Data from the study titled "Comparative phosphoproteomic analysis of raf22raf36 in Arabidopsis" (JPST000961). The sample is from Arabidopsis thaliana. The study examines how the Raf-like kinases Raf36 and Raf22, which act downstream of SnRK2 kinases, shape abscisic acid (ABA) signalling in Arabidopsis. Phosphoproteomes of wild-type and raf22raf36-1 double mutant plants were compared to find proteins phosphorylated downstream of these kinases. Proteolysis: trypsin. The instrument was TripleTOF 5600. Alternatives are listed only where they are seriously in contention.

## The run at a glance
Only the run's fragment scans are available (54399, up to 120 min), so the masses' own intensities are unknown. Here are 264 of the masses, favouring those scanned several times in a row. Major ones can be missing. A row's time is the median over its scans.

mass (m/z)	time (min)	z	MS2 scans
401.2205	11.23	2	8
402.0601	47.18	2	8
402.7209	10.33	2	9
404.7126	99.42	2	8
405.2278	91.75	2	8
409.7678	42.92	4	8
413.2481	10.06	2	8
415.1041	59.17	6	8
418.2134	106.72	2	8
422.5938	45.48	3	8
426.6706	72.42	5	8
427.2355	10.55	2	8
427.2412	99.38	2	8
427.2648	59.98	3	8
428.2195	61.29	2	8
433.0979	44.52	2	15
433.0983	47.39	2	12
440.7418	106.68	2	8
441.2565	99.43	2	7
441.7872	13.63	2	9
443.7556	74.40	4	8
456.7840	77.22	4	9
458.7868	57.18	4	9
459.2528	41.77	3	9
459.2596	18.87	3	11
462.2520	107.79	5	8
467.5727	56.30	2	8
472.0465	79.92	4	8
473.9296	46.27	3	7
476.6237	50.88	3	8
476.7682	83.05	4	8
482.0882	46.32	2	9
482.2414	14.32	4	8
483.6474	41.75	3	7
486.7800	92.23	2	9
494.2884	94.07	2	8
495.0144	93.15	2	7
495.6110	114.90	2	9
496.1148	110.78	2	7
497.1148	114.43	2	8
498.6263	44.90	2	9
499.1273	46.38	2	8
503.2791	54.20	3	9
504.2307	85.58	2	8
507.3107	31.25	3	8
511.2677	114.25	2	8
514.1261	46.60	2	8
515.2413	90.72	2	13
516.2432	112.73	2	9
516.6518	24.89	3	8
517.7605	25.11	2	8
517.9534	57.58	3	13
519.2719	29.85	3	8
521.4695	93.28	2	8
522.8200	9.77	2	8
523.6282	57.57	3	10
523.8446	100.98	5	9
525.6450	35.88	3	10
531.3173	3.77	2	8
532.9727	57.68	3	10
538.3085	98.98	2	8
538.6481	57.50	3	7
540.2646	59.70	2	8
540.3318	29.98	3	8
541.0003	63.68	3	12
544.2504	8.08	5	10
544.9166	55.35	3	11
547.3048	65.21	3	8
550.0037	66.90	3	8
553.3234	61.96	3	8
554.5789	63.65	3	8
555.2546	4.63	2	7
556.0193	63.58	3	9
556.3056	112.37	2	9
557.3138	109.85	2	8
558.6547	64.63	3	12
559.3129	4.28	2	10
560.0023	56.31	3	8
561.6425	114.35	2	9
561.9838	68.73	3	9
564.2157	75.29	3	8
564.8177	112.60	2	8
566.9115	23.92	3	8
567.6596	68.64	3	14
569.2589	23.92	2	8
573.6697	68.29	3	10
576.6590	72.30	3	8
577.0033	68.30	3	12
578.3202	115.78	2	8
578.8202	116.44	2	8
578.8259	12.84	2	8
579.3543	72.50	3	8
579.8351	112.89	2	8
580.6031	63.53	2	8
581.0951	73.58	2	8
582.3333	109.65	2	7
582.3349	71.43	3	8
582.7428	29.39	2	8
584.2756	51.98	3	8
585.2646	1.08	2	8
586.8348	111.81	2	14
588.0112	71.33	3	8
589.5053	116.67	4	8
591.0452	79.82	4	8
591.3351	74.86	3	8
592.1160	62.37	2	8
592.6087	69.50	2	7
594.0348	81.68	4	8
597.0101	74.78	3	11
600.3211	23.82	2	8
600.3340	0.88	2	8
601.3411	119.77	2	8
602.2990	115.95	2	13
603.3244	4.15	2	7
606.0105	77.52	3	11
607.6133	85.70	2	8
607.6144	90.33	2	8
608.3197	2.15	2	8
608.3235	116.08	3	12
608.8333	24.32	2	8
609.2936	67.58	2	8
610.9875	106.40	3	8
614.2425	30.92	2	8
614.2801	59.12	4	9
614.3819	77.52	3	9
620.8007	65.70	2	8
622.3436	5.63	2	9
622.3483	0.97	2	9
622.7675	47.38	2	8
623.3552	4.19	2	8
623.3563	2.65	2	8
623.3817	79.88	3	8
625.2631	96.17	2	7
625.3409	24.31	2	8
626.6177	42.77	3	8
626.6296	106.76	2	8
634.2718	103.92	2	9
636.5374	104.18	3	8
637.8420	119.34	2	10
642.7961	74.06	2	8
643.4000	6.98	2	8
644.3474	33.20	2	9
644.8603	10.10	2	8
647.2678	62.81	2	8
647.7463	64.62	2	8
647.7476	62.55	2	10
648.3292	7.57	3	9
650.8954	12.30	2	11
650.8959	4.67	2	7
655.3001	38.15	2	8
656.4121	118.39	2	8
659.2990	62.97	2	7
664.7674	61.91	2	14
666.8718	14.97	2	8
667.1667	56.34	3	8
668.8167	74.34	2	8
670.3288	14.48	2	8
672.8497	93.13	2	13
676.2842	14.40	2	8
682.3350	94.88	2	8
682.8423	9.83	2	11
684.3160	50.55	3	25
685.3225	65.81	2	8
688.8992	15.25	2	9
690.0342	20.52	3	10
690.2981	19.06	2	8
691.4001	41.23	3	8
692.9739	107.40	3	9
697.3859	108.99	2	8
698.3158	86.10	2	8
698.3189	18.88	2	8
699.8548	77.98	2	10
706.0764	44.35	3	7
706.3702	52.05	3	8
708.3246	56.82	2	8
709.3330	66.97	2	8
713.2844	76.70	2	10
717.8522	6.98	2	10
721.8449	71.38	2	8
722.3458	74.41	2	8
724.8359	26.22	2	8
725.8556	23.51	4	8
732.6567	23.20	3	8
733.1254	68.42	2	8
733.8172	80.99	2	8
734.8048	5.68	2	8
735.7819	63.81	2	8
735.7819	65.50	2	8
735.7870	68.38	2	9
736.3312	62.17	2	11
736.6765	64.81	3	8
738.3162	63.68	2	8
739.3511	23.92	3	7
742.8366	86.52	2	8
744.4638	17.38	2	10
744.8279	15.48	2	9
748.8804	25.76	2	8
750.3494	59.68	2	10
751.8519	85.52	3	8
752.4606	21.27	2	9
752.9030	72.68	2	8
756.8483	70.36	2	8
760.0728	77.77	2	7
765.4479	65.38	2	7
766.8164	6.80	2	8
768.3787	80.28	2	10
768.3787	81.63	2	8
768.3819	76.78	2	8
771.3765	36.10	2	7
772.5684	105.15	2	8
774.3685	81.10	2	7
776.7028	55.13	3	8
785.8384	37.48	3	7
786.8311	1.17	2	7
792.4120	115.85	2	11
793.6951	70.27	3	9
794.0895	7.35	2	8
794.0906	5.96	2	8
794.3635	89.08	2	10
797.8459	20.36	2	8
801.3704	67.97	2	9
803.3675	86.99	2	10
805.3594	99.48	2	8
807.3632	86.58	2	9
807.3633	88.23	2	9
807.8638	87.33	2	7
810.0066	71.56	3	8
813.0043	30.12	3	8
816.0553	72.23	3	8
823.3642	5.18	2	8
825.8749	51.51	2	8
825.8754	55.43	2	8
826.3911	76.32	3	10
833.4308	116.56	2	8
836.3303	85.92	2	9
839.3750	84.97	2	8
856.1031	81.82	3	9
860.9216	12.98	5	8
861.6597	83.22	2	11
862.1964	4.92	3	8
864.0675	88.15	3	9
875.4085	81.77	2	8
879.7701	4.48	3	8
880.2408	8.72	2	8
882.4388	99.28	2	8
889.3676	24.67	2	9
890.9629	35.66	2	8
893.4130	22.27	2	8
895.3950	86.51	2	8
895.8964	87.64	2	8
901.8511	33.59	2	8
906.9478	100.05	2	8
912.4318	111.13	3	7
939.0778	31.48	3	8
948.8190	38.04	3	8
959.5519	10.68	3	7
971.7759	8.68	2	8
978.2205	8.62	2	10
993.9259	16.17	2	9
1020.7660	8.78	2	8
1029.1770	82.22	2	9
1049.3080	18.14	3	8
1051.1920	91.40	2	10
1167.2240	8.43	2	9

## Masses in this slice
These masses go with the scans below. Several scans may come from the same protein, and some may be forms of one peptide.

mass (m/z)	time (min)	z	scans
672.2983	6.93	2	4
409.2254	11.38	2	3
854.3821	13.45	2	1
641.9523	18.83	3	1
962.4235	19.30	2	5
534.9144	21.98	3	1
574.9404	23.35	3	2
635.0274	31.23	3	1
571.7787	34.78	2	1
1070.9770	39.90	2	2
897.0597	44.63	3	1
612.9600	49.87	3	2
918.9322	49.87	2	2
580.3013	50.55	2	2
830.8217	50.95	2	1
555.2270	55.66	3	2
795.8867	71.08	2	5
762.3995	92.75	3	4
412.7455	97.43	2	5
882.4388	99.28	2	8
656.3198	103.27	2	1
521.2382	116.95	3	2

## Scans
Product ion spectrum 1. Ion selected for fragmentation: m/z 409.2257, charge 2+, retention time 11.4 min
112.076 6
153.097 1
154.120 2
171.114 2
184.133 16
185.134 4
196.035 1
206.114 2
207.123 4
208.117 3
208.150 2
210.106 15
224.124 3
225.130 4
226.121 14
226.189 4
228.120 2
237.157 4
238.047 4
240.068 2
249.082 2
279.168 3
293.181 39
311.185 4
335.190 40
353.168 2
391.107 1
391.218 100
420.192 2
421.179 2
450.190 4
Fragment assignments: no ion series assigned
Hits: no confident match

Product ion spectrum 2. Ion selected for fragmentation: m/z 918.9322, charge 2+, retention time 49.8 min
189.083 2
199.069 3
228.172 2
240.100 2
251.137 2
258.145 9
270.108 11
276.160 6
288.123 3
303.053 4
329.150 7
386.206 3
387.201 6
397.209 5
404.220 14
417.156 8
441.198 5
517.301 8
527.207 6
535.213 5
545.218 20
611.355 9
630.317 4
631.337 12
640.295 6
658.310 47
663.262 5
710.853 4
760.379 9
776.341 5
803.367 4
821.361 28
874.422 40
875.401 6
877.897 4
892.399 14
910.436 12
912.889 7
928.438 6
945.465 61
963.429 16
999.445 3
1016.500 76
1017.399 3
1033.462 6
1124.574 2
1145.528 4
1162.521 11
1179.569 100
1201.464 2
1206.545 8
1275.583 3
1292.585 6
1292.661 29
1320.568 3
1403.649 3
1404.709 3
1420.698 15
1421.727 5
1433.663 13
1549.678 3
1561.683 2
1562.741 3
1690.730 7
Fragment assignments: 199.07 is b2-H2O; 258.15 is y2-H2O; 270.11 is b3-H2O; 276.16 is y2; 288.12 is b3; 386.21 is y3-H2O; 404.22 is y3; 417.16 is b4; 517.30 is y4; 527.21 is b5-H2O; 545.22 is b5; 631.34 is y5; 640.30 is b6-H2O; 658.31 is b6; 710.85 is y12++; 760.38 is y6; 803.37 is b7-H2O; 821.36 is b7; 874.42 is y7; 892.40 is b8; 910.44 is precursor-NH3++; 928.44 is y8-NH3; 945.47 is y8; 963.43 is b9; 1016.50 is y9; 1162.52 is y10-NH3; 1179.57 is y10; 1206.55 is b11; 1292.66 is y11; 1320.57 is b12; 1420.70 is y12; 1433.66 is b13; 1561.68 is b14; 1690.73 is b15
Hits:
  DTAEQIYAANENLQEK - 99%
Source protein: Acetyl-coenzyme A carboxylase carboxyl transferase subunit alpha, chloroplastic (CAC3, Q9LD43)

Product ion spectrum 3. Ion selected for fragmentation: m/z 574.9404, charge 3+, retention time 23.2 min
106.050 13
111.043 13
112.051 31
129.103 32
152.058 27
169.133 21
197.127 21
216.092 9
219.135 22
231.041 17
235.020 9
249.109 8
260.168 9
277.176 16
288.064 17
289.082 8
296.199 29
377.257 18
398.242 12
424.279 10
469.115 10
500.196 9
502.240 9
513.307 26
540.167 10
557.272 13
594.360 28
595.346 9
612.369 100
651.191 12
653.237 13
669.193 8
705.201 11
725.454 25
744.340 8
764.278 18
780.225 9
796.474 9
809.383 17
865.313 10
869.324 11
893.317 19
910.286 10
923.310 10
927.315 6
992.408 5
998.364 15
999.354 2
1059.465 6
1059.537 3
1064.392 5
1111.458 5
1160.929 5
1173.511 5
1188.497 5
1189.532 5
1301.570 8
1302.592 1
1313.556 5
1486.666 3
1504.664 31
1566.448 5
Fragment assignments: 106.05 is y1; 219.14 is y2; 296.20 is int. PVV; 513.31 is b5; 594.36 is b6-H2O; 595.35 is b6-NH3; 612.37 is b6; 725.45 is b7; 744.34 is b12-NH3++; 809.38 is b13++; 910.29 is y6-NH3; 927.32 is y6; 998.36 is y7; 1111.46 is y8; 1301.57 is b10-H2O; 1302.59 is b10-NH3; 1486.67 is b12-H2O; 1504.66 is b12
Hits:
  TSKPVVIADC[Glutathione]GQIS - 35%
Source protein: Peptidyl-prolyl cis-trans isomerase CYP19-1 (CYP19-1, Q38900), if the peptide is right

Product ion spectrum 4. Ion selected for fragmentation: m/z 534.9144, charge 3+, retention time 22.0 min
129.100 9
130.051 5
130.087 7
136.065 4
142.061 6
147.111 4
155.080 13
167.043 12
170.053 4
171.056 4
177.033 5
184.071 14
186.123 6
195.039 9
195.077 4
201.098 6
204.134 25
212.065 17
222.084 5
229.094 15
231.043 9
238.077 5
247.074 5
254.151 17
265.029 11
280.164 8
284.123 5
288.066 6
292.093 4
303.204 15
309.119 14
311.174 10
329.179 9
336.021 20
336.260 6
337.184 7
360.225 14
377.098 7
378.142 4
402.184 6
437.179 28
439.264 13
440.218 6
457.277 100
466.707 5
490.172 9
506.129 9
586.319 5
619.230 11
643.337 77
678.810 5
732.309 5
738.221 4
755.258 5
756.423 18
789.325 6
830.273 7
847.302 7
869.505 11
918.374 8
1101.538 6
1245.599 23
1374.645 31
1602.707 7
Fragment assignments: 130.09 is y1-NH3; 147.11 is y1; 155.08 is int. PG; 186.12 is y2-H2O; 201.10 is a2; 204.13 is y2; 212.07 is b2-NH3; 229.09 is b2; 254.15 is int. PGV; 284.12 is int. GEP; 303.20 is y3; 309.12 is b3-NH3; 360.23 is y4; 457.28 is y5; 586.32 is y6; 643.34 is y7; 678.81 is y11-H2O++; 732.31 is int. PC[Glutathione]LI; 756.42 is y8; 789.33 is int. PC[Glutathione]LIG; 830.27 is b5-NH3; 847.30 is b5; 869.51 is y9; 1374.65 is y11
Hits:
  NNPC[Glutathione]LIGEPGVGK - 90%
Source protein: Chaperone protein ClpC1, chloroplastic (CLPC1, Q9FI56) (or a close relative)

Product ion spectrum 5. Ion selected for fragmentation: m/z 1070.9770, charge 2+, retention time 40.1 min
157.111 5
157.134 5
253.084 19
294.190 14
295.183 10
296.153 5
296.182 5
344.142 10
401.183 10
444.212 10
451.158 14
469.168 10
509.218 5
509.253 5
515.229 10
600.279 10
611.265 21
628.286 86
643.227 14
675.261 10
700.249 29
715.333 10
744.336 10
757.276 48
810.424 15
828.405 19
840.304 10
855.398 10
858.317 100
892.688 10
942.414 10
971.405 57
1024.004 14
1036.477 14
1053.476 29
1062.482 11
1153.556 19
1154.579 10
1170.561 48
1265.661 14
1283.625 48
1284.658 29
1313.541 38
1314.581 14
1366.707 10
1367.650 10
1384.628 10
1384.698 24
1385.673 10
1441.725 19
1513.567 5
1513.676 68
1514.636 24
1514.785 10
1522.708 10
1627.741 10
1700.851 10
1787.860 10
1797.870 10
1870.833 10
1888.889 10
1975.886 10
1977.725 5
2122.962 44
Fragment assignments: 253.08 is y2; 344.14 is b3; 611.27 is b6-NH3; 628.29 is b6; 643.23 is y6; 700.25 is y7; 715.33 is b7; 757.28 is y8; 828.41 is b8; 840.30 is y9-H2O; 858.32 is y9; 971.41 is y10; 1062.48 is precursor-NH3++; 1153.56 is b11-NH3; 1170.56 is b11; 1265.66 is b12-H2O; 1283.63 is b12; 1313.54 is y13; 1366.71 is b13-H2O; 1367.65 is b13-NH3; 1384.70 is b13; 1441.73 is b14; 1513.68 is y15; 1787.86 is b18; 1870.83 is b19-H2O; 1888.89 is b19; 1975.89 is b20
Hits:
  DDIGNISINDILTGGSDSTSM[Oxidation] - 99%
Source protein: Isoform 4 of Protein SUPPRESSOR OF QUENCHING 1, chloroplastic (SOQ1, Q8VZ10-4)

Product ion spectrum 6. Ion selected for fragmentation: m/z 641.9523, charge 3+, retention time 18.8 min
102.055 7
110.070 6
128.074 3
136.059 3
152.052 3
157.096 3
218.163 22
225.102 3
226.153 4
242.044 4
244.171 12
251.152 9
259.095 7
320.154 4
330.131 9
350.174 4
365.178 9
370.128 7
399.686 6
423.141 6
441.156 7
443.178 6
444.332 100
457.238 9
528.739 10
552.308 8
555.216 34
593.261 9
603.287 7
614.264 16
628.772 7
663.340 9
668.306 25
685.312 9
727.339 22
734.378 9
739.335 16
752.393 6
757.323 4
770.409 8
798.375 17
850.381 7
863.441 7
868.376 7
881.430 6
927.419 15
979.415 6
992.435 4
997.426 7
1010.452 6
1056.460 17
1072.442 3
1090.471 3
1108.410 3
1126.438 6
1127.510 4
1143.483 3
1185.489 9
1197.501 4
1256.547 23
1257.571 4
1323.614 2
Fragment assignments: 102.06 is immonium E; 110.07 is immonium H; 157.10 is y3-H3PO4++; 226.15 is y2-H2O; 251.15 is b2; 399.69 is b7++; 457.24 is y5-H3PO4; 528.74 is b9++; 555.22 is y5; 593.26 is b10++; 614.26 is b5; 628.77 is b11++; 663.34 is b6-CH4SO; 668.31 is y6; 685.31 is b12++; 727.34 is b6; 734.38 is b7-CH4SO; 739.34 is y7; 770.41 is y8-H3PO4; 798.38 is b7; 850.38 is y8-H2O; 868.38 is y8; 927.42 is b8; 979.42 is y9-H2O; 997.43 is y9; 1056.46 is b9; 1185.49 is b10; 1197.50 is y11; 1256.55 is b11
Hits:
  LHSEM[Oxidation]IAEEEAIGSS[Phospho]PK - 95%
  LHSEM[Oxidation]IAEEEAIGS[Phospho]SPK - 5%
The peaks do not settle the modification site.
Source protein: SH3 domain-containing protein 1 (SH3P1, Q9C865)

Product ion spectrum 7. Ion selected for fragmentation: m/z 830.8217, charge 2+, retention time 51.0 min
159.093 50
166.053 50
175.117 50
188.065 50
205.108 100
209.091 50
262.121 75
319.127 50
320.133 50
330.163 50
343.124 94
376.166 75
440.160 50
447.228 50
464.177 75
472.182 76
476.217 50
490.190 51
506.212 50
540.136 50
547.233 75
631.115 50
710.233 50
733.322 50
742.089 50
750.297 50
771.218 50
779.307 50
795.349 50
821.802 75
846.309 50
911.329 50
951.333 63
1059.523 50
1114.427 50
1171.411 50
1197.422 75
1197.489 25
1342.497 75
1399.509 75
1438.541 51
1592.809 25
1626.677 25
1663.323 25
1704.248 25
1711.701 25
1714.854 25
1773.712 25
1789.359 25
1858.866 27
Fragment assignments: 159.09 is immonium W; 262.12 is y2; 376.17 is y4; 464.18 is b5; 547.23 is y7; 779.31 is y9-H2O; 821.80 is precursor-H2O++; 846.31 is b11-H2O; 951.33 is b12; 1114.43 is b13; 1171.41 is b14; 1342.50 is b17; 1399.51 is b18; 1438.54 is b19-H2O
Hits:
  EGGGYGGGDGGSYGGGGGGW - 90%
Source protein: Glycine-rich RNA-binding protein 8 (RBG8, Q03251)

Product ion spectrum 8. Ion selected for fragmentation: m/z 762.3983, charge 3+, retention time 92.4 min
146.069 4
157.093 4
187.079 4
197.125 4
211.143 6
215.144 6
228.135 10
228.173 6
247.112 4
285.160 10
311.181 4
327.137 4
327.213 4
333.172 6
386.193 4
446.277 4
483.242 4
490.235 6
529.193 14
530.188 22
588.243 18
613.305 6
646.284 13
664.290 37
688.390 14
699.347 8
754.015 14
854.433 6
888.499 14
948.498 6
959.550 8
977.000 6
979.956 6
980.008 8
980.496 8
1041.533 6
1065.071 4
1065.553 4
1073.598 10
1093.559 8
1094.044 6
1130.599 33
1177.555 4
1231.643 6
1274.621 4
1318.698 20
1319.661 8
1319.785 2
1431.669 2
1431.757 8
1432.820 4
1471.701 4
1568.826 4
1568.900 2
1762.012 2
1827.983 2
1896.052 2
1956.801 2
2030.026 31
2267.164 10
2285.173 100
Fragment assignments: 228.14 is int. GVA; 228.17 is a3; 333.17 is y3; 688.39 is y6; 699.35 is b16++; 854.43 is b9; 888.50 is y8; 959.55 is y9; 977.00 is b21++; 980.01 is y20++; 1041.53 is b22++; 1073.60 is y11; 1093.56 is y23++; 1130.60 is y12; 1231.64 is y13; 1318.70 is y14; 1431.76 is y15; 1568.83 is y16; 2030.03 is y21; 2285.17 is precursor
Hits:
  VGVAGVM[Oxidation]SHISTGGGASLELLEGK - 99%
Source protein: Phosphoglycerate kinase 1, chloroplastic (PGK1, Q9LD57) (or a close relative)

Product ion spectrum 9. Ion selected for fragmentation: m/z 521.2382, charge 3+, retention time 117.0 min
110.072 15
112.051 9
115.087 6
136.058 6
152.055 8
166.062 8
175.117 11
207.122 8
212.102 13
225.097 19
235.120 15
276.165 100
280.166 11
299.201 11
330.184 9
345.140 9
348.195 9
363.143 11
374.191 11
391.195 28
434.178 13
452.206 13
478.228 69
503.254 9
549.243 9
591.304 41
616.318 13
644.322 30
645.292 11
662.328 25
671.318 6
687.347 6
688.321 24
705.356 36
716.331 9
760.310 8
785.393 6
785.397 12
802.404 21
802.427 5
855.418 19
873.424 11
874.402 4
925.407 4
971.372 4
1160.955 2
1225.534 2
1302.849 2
Fragment assignments: 110.07 is immonium H; 175.12 is y1; 212.10 is int. PN; 225.10 is int. HS; 235.12 is int. PH; 276.17 is y2; 345.14 is b6++; 391.20 is y3; 478.23 is y4; 591.30 is y5; 662.33 is b7-H3PO4; 687.35 is y6-H2O; 688.32 is y6-NH3; 705.36 is y6; 760.31 is b7; 785.39 is y7-NH3; 802.40 is y7; 855.42 is y8-H2O; 873.42 is b9-H3PO4
Hits:
  IPHSS[Phospho]SAPNLSDTR - 40%
  IPHS[Phospho]SSAPNLSDTR - 30%
  IPHSSS[Phospho]APNLSDTR - 25%
The peaks do not settle the modification site.
Source protein: RING-type E3 ubiquitin transferase (AT9943_LOCUS14288, A0A7G2EW26)

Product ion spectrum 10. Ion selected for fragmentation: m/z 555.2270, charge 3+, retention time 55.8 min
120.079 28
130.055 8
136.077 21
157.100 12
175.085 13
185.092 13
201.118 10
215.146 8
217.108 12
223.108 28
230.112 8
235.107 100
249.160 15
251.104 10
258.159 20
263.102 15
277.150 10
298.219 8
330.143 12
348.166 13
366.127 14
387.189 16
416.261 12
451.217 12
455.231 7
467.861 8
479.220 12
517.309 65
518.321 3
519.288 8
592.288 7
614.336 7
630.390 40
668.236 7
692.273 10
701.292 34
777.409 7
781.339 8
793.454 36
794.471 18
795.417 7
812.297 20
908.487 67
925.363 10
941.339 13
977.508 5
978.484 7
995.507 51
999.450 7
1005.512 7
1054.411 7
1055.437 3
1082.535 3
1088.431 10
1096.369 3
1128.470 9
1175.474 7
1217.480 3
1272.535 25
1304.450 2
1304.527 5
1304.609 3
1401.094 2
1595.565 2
Fragment assignments: 120.08 is immonium F; 136.08 is immonium Y; 235.11 is a2; 263.10 is b2; 387.19 is y3-NH3; 467.86 is y9+++; 692.27 is y9-H2O++; 701.29 is y9++; 812.30 is y4; 941.34 is y5; 1054.41 is y6; 1217.48 is y7; 1304.53 is y8
Hits:
  DFPSYIEC[Glutathione]QEK - 90%
Source protein: Alpha-glucan phosphorylase 1 (PHS1, Q9LIB2)

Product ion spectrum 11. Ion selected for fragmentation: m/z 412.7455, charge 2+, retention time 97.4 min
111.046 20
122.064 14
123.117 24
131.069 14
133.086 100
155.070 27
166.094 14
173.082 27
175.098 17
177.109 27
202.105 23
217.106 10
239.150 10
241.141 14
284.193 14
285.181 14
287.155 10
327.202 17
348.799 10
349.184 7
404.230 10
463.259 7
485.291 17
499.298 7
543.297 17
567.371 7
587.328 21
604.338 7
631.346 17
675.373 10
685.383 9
Fragment assignments: no ion series assigned
Hits: not identified

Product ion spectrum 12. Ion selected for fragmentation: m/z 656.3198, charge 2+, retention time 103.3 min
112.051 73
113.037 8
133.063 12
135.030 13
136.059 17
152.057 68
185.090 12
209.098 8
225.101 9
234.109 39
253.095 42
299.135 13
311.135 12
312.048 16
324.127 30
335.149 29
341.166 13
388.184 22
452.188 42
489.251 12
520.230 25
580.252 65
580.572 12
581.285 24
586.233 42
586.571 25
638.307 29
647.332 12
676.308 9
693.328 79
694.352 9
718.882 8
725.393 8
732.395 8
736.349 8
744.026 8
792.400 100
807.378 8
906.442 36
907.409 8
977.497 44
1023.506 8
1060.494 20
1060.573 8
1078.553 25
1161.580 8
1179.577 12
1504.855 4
Fragment assignments: 133.06 is y1; 225.10 is a2; 234.11 is y2; 253.10 is b2; 324.13 is b3; 388.18 is y4-H2O; 452.19 is b4; 489.25 is b9++; 520.23 is y5; 580.25 is b5; 581.29 is b11-H2O++; 676.31 is b6-NH3; 693.33 is b6; 732.40 is y7; 792.40 is b7; 906.44 is b8; 977.50 is b9; 1161.58 is b11-H2O; 1179.58 is b11
Hits:
  DHAQQIVNATTN - 99%
Source protein: Enhancer of mRNA-decapping protein 4 (VCS, Q9LTT8)

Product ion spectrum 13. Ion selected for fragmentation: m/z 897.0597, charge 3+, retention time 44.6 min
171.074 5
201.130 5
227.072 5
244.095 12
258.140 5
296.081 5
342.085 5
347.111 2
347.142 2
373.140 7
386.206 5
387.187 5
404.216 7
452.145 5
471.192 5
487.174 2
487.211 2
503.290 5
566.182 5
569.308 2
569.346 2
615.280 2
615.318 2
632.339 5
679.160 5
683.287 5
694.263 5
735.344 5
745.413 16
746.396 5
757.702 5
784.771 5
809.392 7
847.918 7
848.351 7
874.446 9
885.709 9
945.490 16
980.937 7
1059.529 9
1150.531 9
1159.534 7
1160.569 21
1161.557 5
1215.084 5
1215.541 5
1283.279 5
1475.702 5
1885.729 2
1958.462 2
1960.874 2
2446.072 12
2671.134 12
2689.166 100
Fragment assignments: 244.10 is b2; 258.14 is y2-H2O; 373.14 is b3; 386.21 is y3-H2O; 387.19 is y3-NH3; 404.22 is y3; 487.17 is b4; 503.29 is y4; 745.41 is y6; 874.45 is y7; 945.49 is y8; 980.94 is y17++; 1059.53 is y9; 1160.57 is y10; 1475.70 is y13; 1960.87 is y17; 2446.07 is y21; 2689.17 is precursor
Hits:
  DQENNQSNFHDAETNAELEVQEK - 99%
Source protein: Eukaryotic peptide chain release factor subunit 1-3 (ERF1-3, P35614)

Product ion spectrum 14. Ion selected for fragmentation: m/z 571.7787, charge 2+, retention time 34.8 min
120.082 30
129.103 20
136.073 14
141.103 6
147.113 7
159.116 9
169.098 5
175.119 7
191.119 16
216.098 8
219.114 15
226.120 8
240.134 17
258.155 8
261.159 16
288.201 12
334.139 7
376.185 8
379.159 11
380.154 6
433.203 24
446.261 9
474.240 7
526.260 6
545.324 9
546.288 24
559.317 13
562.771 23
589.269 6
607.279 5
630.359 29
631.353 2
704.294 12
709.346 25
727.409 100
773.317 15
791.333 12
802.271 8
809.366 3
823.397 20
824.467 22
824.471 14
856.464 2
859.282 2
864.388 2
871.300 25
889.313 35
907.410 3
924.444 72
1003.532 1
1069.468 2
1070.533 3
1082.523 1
Fragment assignments: 120.08 is immonium F; 129.10 is y1-H2O; 147.11 is y1; 191.12 is a2; 219.11 is b2; 261.16 is y2; 376.19 is y3; 433.20 is y4; 546.29 is y5; 562.77 is precursor-H2O++; 709.35 is y6; 823.40 is y7; 864.39 is b8-H2O; 907.41 is y8-NH3; 924.44 is y8
Hits:
  AFTNYLGDNK - 99%
Source protein: S-formylglutathione hydrolase (SFGH, Q8LAS8)

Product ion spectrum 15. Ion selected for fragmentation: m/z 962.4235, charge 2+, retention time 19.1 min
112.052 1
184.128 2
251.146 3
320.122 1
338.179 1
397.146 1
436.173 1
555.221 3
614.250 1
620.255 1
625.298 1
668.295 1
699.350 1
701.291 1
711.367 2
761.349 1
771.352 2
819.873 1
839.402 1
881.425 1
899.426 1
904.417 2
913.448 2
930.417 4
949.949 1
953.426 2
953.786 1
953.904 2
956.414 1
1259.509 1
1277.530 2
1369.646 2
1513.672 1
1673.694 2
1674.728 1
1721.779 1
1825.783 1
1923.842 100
Same neutral mass as scan 6, at another charge and at about the same time. Shared peaks include that scan's b2, b5, y5 and y6.
Fragment assignments: 251.15 is b2; 338.18 is b3; 555.22 is y5; 614.25 is b5; 668.30 is y6; 899.43 is y9-H3PO4; 913.45 is precursor-H3PO4++; 930.42 is precursor-CH4SO++; 953.43 is precursor-H2O++; 953.90 is precursor-NH3++; 1369.65 is b12; 1513.67 is b14; 1673.69 is y15
Hits:
  LHSEM[Oxidation]IAEEEAIGSS[Phospho]PK - 85%
Source protein: SH3 domain-containing protein 1 (SH3P1, Q9C865)

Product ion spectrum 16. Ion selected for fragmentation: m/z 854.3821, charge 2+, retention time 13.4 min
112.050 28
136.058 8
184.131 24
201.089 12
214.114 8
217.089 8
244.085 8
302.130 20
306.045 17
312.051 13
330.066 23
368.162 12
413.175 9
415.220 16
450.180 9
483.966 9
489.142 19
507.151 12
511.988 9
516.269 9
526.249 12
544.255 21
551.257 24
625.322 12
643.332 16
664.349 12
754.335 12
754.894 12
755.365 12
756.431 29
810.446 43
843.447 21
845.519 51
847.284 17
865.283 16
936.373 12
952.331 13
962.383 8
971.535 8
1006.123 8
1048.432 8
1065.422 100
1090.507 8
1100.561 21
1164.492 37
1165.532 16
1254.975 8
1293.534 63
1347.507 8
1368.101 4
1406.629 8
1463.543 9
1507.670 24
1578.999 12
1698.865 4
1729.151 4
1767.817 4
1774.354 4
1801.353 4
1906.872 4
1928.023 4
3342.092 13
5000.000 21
Fragment assignments: 201.09 is b2; 302.13 is b3; 415.22 is b4; 516.27 is a5; 526.25 is b5-H2O; 544.26 is b5; 625.32 is b6-H2O; 643.33 is b6; 754.34 is y13++; 936.37 is y8; 1065.42 is y9; 1164.49 is y10; 1293.53 is y11; 1406.63 is y12; 1507.67 is y13
Hits:
  AETIEVEDEDESVDK - 90%
Source protein: Patellin-4 (PATL4, Q94C59)

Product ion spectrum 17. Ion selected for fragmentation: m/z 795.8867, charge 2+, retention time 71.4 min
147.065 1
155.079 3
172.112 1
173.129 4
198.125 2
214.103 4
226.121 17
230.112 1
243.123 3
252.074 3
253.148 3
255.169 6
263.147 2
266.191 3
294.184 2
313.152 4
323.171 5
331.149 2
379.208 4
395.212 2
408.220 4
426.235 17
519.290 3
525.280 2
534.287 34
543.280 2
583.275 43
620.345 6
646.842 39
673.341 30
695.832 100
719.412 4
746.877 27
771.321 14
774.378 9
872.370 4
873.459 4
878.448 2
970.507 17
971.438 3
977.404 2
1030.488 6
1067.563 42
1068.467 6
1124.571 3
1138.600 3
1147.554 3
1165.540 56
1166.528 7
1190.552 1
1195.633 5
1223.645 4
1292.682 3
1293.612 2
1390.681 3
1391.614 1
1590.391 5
Fragment assignments: 173.13 is a2; 226.12 is int. PGA; 294.18 is int. PPV; 323.17 is int. PGAP; 379.21 is y3; 408.22 is b5-H2O; 426.24 is b5; 534.29 is y11-H3PO4++; 583.28 is y11++; 620.35 is b7; 646.84 is y14-H3PO4++; 673.34 is y7-H3PO4; 695.83 is y14++; 719.41 is b8; 771.32 is y7; 872.37 is y8; 873.46 is y9-H3PO4; 970.51 is y10-H3PO4; 971.44 is y9; 1067.56 is y11-H3PO4; 1138.60 is y12-H3PO4; 1165.54 is y11; 1195.63 is y13-H3PO4; 1292.68 is y14-H3PO4; 1293.61 is y13
Hits:
  SIPGAPPVTPAGS[Phospho]FGR - 99%
Source protein: NPL4-like protein 2 (At2g47970, O82264)

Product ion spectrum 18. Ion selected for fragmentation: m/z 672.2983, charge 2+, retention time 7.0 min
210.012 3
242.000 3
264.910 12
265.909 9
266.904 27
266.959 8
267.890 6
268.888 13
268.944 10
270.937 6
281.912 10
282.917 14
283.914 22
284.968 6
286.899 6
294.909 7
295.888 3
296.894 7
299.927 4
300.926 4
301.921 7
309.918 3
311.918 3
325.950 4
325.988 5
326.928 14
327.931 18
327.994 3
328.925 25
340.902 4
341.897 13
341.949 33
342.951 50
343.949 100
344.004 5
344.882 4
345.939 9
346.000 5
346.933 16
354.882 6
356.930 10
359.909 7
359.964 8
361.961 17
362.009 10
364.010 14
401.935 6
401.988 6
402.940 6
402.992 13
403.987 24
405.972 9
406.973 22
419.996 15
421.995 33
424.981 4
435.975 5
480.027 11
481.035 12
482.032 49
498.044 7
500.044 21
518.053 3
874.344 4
Fragment assignments: 874.34 is y8
Hits:
  ENIIAS[Phospho]ASSPM[Oxidation]K - 45%
  ENIIASASS[Phospho]PM[Oxidation]K - 10%
The peaks do not settle the modification site.
Source protein: Ubiquitin-activating enzyme E1 2 (UBA2, P92974), if the peptide is right

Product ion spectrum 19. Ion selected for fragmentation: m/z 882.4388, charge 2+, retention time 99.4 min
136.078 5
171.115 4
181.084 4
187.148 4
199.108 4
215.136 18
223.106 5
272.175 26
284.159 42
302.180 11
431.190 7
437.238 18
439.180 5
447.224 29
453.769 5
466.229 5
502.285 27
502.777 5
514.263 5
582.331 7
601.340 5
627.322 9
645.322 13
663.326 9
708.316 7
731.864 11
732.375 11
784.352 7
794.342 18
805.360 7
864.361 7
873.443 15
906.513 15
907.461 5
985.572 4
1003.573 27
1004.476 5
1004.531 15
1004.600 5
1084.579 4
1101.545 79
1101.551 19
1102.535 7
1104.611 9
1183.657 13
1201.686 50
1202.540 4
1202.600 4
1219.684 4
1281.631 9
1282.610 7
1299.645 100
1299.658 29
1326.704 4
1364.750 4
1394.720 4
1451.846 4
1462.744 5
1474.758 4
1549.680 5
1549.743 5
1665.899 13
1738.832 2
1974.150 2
Fragment assignments: 136.08 is immonium Y; 171.12 is int. PT-CO; 199.11 is int. PT; 215.14 is b2; 272.18 is y2; 284.16 is b3-H2O; 447.22 is b4-H2O; 453.77 is y8-H3PO4++; 502.29 is y9-H3PO4++; 582.33 is y5-H3PO4; 601.34 is y11-H3PO4++; 645.32 is b6-H2O; 663.33 is b6; 731.86 is y12++; 794.34 is y6; 873.44 is precursor-H2O++; 906.51 is y8-H3PO4; 1003.57 is y9-H3PO4; 1004.48 is y8; 1084.58 is b10; 1101.55 is y9; 1104.61 is y10-H3PO4; 1201.69 is y11-H3PO4; 1202.60 is y10; 1281.63 is y11-H2O; 1282.61 is y11-NH3; 1299.65 is y11; 1364.75 is y12-H3PO4; 1394.72 is b13-H3PO4; 1549.74 is y13
Hits:
  TLSYPTPPLNLQS[Phospho]PR - 99%
Source protein: Enhancer of mRNA-decapping protein 4 (VCS, Q9LTT8)

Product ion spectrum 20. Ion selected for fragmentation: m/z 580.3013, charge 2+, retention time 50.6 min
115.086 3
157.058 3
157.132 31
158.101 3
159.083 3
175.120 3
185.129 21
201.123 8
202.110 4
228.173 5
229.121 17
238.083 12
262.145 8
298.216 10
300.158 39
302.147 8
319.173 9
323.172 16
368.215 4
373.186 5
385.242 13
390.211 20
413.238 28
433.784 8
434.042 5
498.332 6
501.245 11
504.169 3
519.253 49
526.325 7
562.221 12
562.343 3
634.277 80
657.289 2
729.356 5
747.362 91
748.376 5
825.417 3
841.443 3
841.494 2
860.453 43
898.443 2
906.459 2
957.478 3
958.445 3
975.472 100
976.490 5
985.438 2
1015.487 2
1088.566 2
Fragment assignments: 157.13 is a2; 175.12 is y1; 185.13 is b2; 201.12 is int. ID-CO; 229.12 is int. ID; 300.16 is b3; 302.15 is y3-NH3; 319.17 is y3; 373.19 is y4-NH3; 385.24 is a4; 390.21 is y4; 413.24 is b4; 498.33 is a5; 501.25 is y5-H2O; 519.25 is y5; 526.33 is b5; 634.28 is y6; 729.36 is y7-H2O; 747.36 is y7; 841.44 is b8; 860.45 is y8; 898.44 is b9; 957.48 is y9-H2O; 958.45 is y9-NH3; 975.47 is y9; 1088.57 is y10
Hits:
  AIDLIDEAGSR - 99%
Source protein: Chaperone protein ClpC1, chloroplastic (CLPC1, Q9FI56) (or a close relative)

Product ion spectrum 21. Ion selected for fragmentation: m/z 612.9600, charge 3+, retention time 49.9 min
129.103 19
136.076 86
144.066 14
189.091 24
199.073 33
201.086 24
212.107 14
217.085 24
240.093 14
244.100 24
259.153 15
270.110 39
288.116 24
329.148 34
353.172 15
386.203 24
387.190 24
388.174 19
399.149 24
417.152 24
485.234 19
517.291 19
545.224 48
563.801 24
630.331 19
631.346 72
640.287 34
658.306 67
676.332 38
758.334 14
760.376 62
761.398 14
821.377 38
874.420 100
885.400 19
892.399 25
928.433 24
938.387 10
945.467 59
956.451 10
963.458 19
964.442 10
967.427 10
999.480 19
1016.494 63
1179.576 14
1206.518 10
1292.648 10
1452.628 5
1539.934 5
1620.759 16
Same neutral mass as scan 2, in a different charge state and at about the same time. The peaks in common include that scan's y4, y5, y6, y7, y8, y9, y10 and y11.
Fragment assignments: 129.10 is y1-H2O; 136.08 is immonium Y; 189.09 is a2; 199.07 is b2-H2O; 201.09 is int. AE; 217.09 is b2; 259.15 is y4++; 270.11 is b3-H2O; 288.12 is b3; 329.15 is int. AEQ; 386.20 is y3-H2O; 387.19 is y3-NH3; 399.15 is b4-H2O; 485.23 is int. ENLQ; 517.29 is y4; 545.22 is b5; 631.35 is y5; 640.29 is b6-H2O; 658.31 is b6; 760.38 is y6; 821.38 is b7; 874.42 is y7; 892.40 is b8; 928.43 is y8-NH3; 945.47 is y8; 963.46 is b9; 999.48 is y9-NH3; 1016.49 is y9; 1179.58 is y10; 1206.52 is b11; 1292.65 is y11; 1620.76 is y14
Hits:
  DTAEQIYAANENLQEK - 99%
Source protein: Acetyl-coenzyme A carboxylase carboxyl transferase subunit alpha, chloroplastic (CAC3, Q9LD43)

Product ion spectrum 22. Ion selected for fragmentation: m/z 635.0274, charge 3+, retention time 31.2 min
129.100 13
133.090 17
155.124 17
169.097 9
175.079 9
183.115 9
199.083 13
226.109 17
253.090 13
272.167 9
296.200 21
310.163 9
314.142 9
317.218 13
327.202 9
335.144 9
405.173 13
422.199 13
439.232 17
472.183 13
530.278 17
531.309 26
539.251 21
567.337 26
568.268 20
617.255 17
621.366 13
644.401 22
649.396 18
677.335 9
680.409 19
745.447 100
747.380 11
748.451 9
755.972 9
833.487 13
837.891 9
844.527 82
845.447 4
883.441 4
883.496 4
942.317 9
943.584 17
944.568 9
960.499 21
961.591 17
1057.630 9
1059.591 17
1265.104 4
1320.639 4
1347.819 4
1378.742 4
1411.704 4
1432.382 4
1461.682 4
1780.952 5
Fragment assignments: 183.12 is b2-H3PO4; 253.09 is a2; 296.20 is b3-H3PO4; 310.16 is b5++; 317.22 is y3; 439.23 is int. PQVN; 530.28 is b9++; 531.31 is y5; 644.40 is y6; 649.40 is b6-H3PO4; 745.45 is y7; 747.38 is b6; 844.53 is y8; 943.58 is y9; 960.50 is b8; 961.59 is b9-H3PO4; 1057.63 is y10
Hits:
  S[Phospho]IIKPQVNVVTIVDGLK - 99%
Source protein: EH domain-containing protein 2 (EHD2, B3LF48)

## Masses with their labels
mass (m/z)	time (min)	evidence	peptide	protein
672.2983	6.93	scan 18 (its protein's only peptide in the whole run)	ENIIAS[Phospho]ASSPM[Oxidation]K (only a guess)	UBA2, if the peptide is right (rests on one peptide)
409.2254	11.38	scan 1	unknown	-
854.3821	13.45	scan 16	AETIEVEDEDESVDK	PATL4
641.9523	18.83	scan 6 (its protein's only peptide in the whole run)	LHSEM[Oxidation]IAEEEAIGSS[Phospho]PK (site uncertain)	SH3P1 (rests on one peptide)
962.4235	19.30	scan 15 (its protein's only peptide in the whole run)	LHSEM[Oxidation]IAEEEAIGSS[Phospho]PK	SH3P1 (rests on one peptide)
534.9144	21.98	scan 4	NNPC[Glutathione]LIGEPGVGK	CLPC1 (or a close relative)
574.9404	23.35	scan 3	TSKPVVIADC[Glutathione]GQIS (only a guess)	CYP19-1, if the peptide is right
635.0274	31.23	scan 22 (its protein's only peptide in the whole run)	S[Phospho]IIKPQVNVVTIVDGLK	EHD2 (rests on one peptide)
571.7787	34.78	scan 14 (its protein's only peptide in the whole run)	AFTNYLGDNK	SFGH (rests on one peptide)
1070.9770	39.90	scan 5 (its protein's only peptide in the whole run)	DDIGNISINDILTGGSDSTSM[Oxidation]	SOQ1 (rests on one peptide)
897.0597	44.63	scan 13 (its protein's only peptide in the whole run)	DQENNQSNFHDAETNAELEVQEK	ERF1-3 (rests on one peptide)
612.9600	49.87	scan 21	DTAEQIYAANENLQEK	CAC3
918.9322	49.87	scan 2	DTAEQIYAANENLQEK	CAC3
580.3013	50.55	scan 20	AIDLIDEAGSR	CLPC1 (or a close relative)
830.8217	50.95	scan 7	EGGGYGGGDGGSYGGGGGGW	RBG8
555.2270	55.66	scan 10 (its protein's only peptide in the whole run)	DFPSYIEC[Glutathione]QEK	PHS1 (rests on one peptide)
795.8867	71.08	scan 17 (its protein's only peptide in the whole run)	SIPGAPPVTPAGS[Phospho]FGR	At2g47970 (rests on one peptide)
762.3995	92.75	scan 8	VGVAGVM[Oxidation]SHISTGGGASLELLEGK	PGK1 (or a close relative)
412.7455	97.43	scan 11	unknown	-
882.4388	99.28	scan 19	TLSYPTPPLNLQS[Phospho]PR	VCS
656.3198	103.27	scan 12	DHAQQIVNATTN	VCS
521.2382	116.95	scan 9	IPHSS[Phospho]SAPNLSDTR (site uncertain)	RING-type E3 ubiquitin transferase (A0A7G2EW26)

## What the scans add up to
- Scans 4 and 20: 2 peptides of Chaperone protein ClpC1, chloroplastic (CLPC1, Q9FI56). These scans cover residues 296-308 and 485-495 of its 929 residues. Each could also come from a close relative.
- Scans 12 and 19: 2 peptides of Enhancer of mRNA-decapping protein 4 (VCS, Q9LTT8). These scans cover residues 86-100 and 994-1005 of its 1344 residues.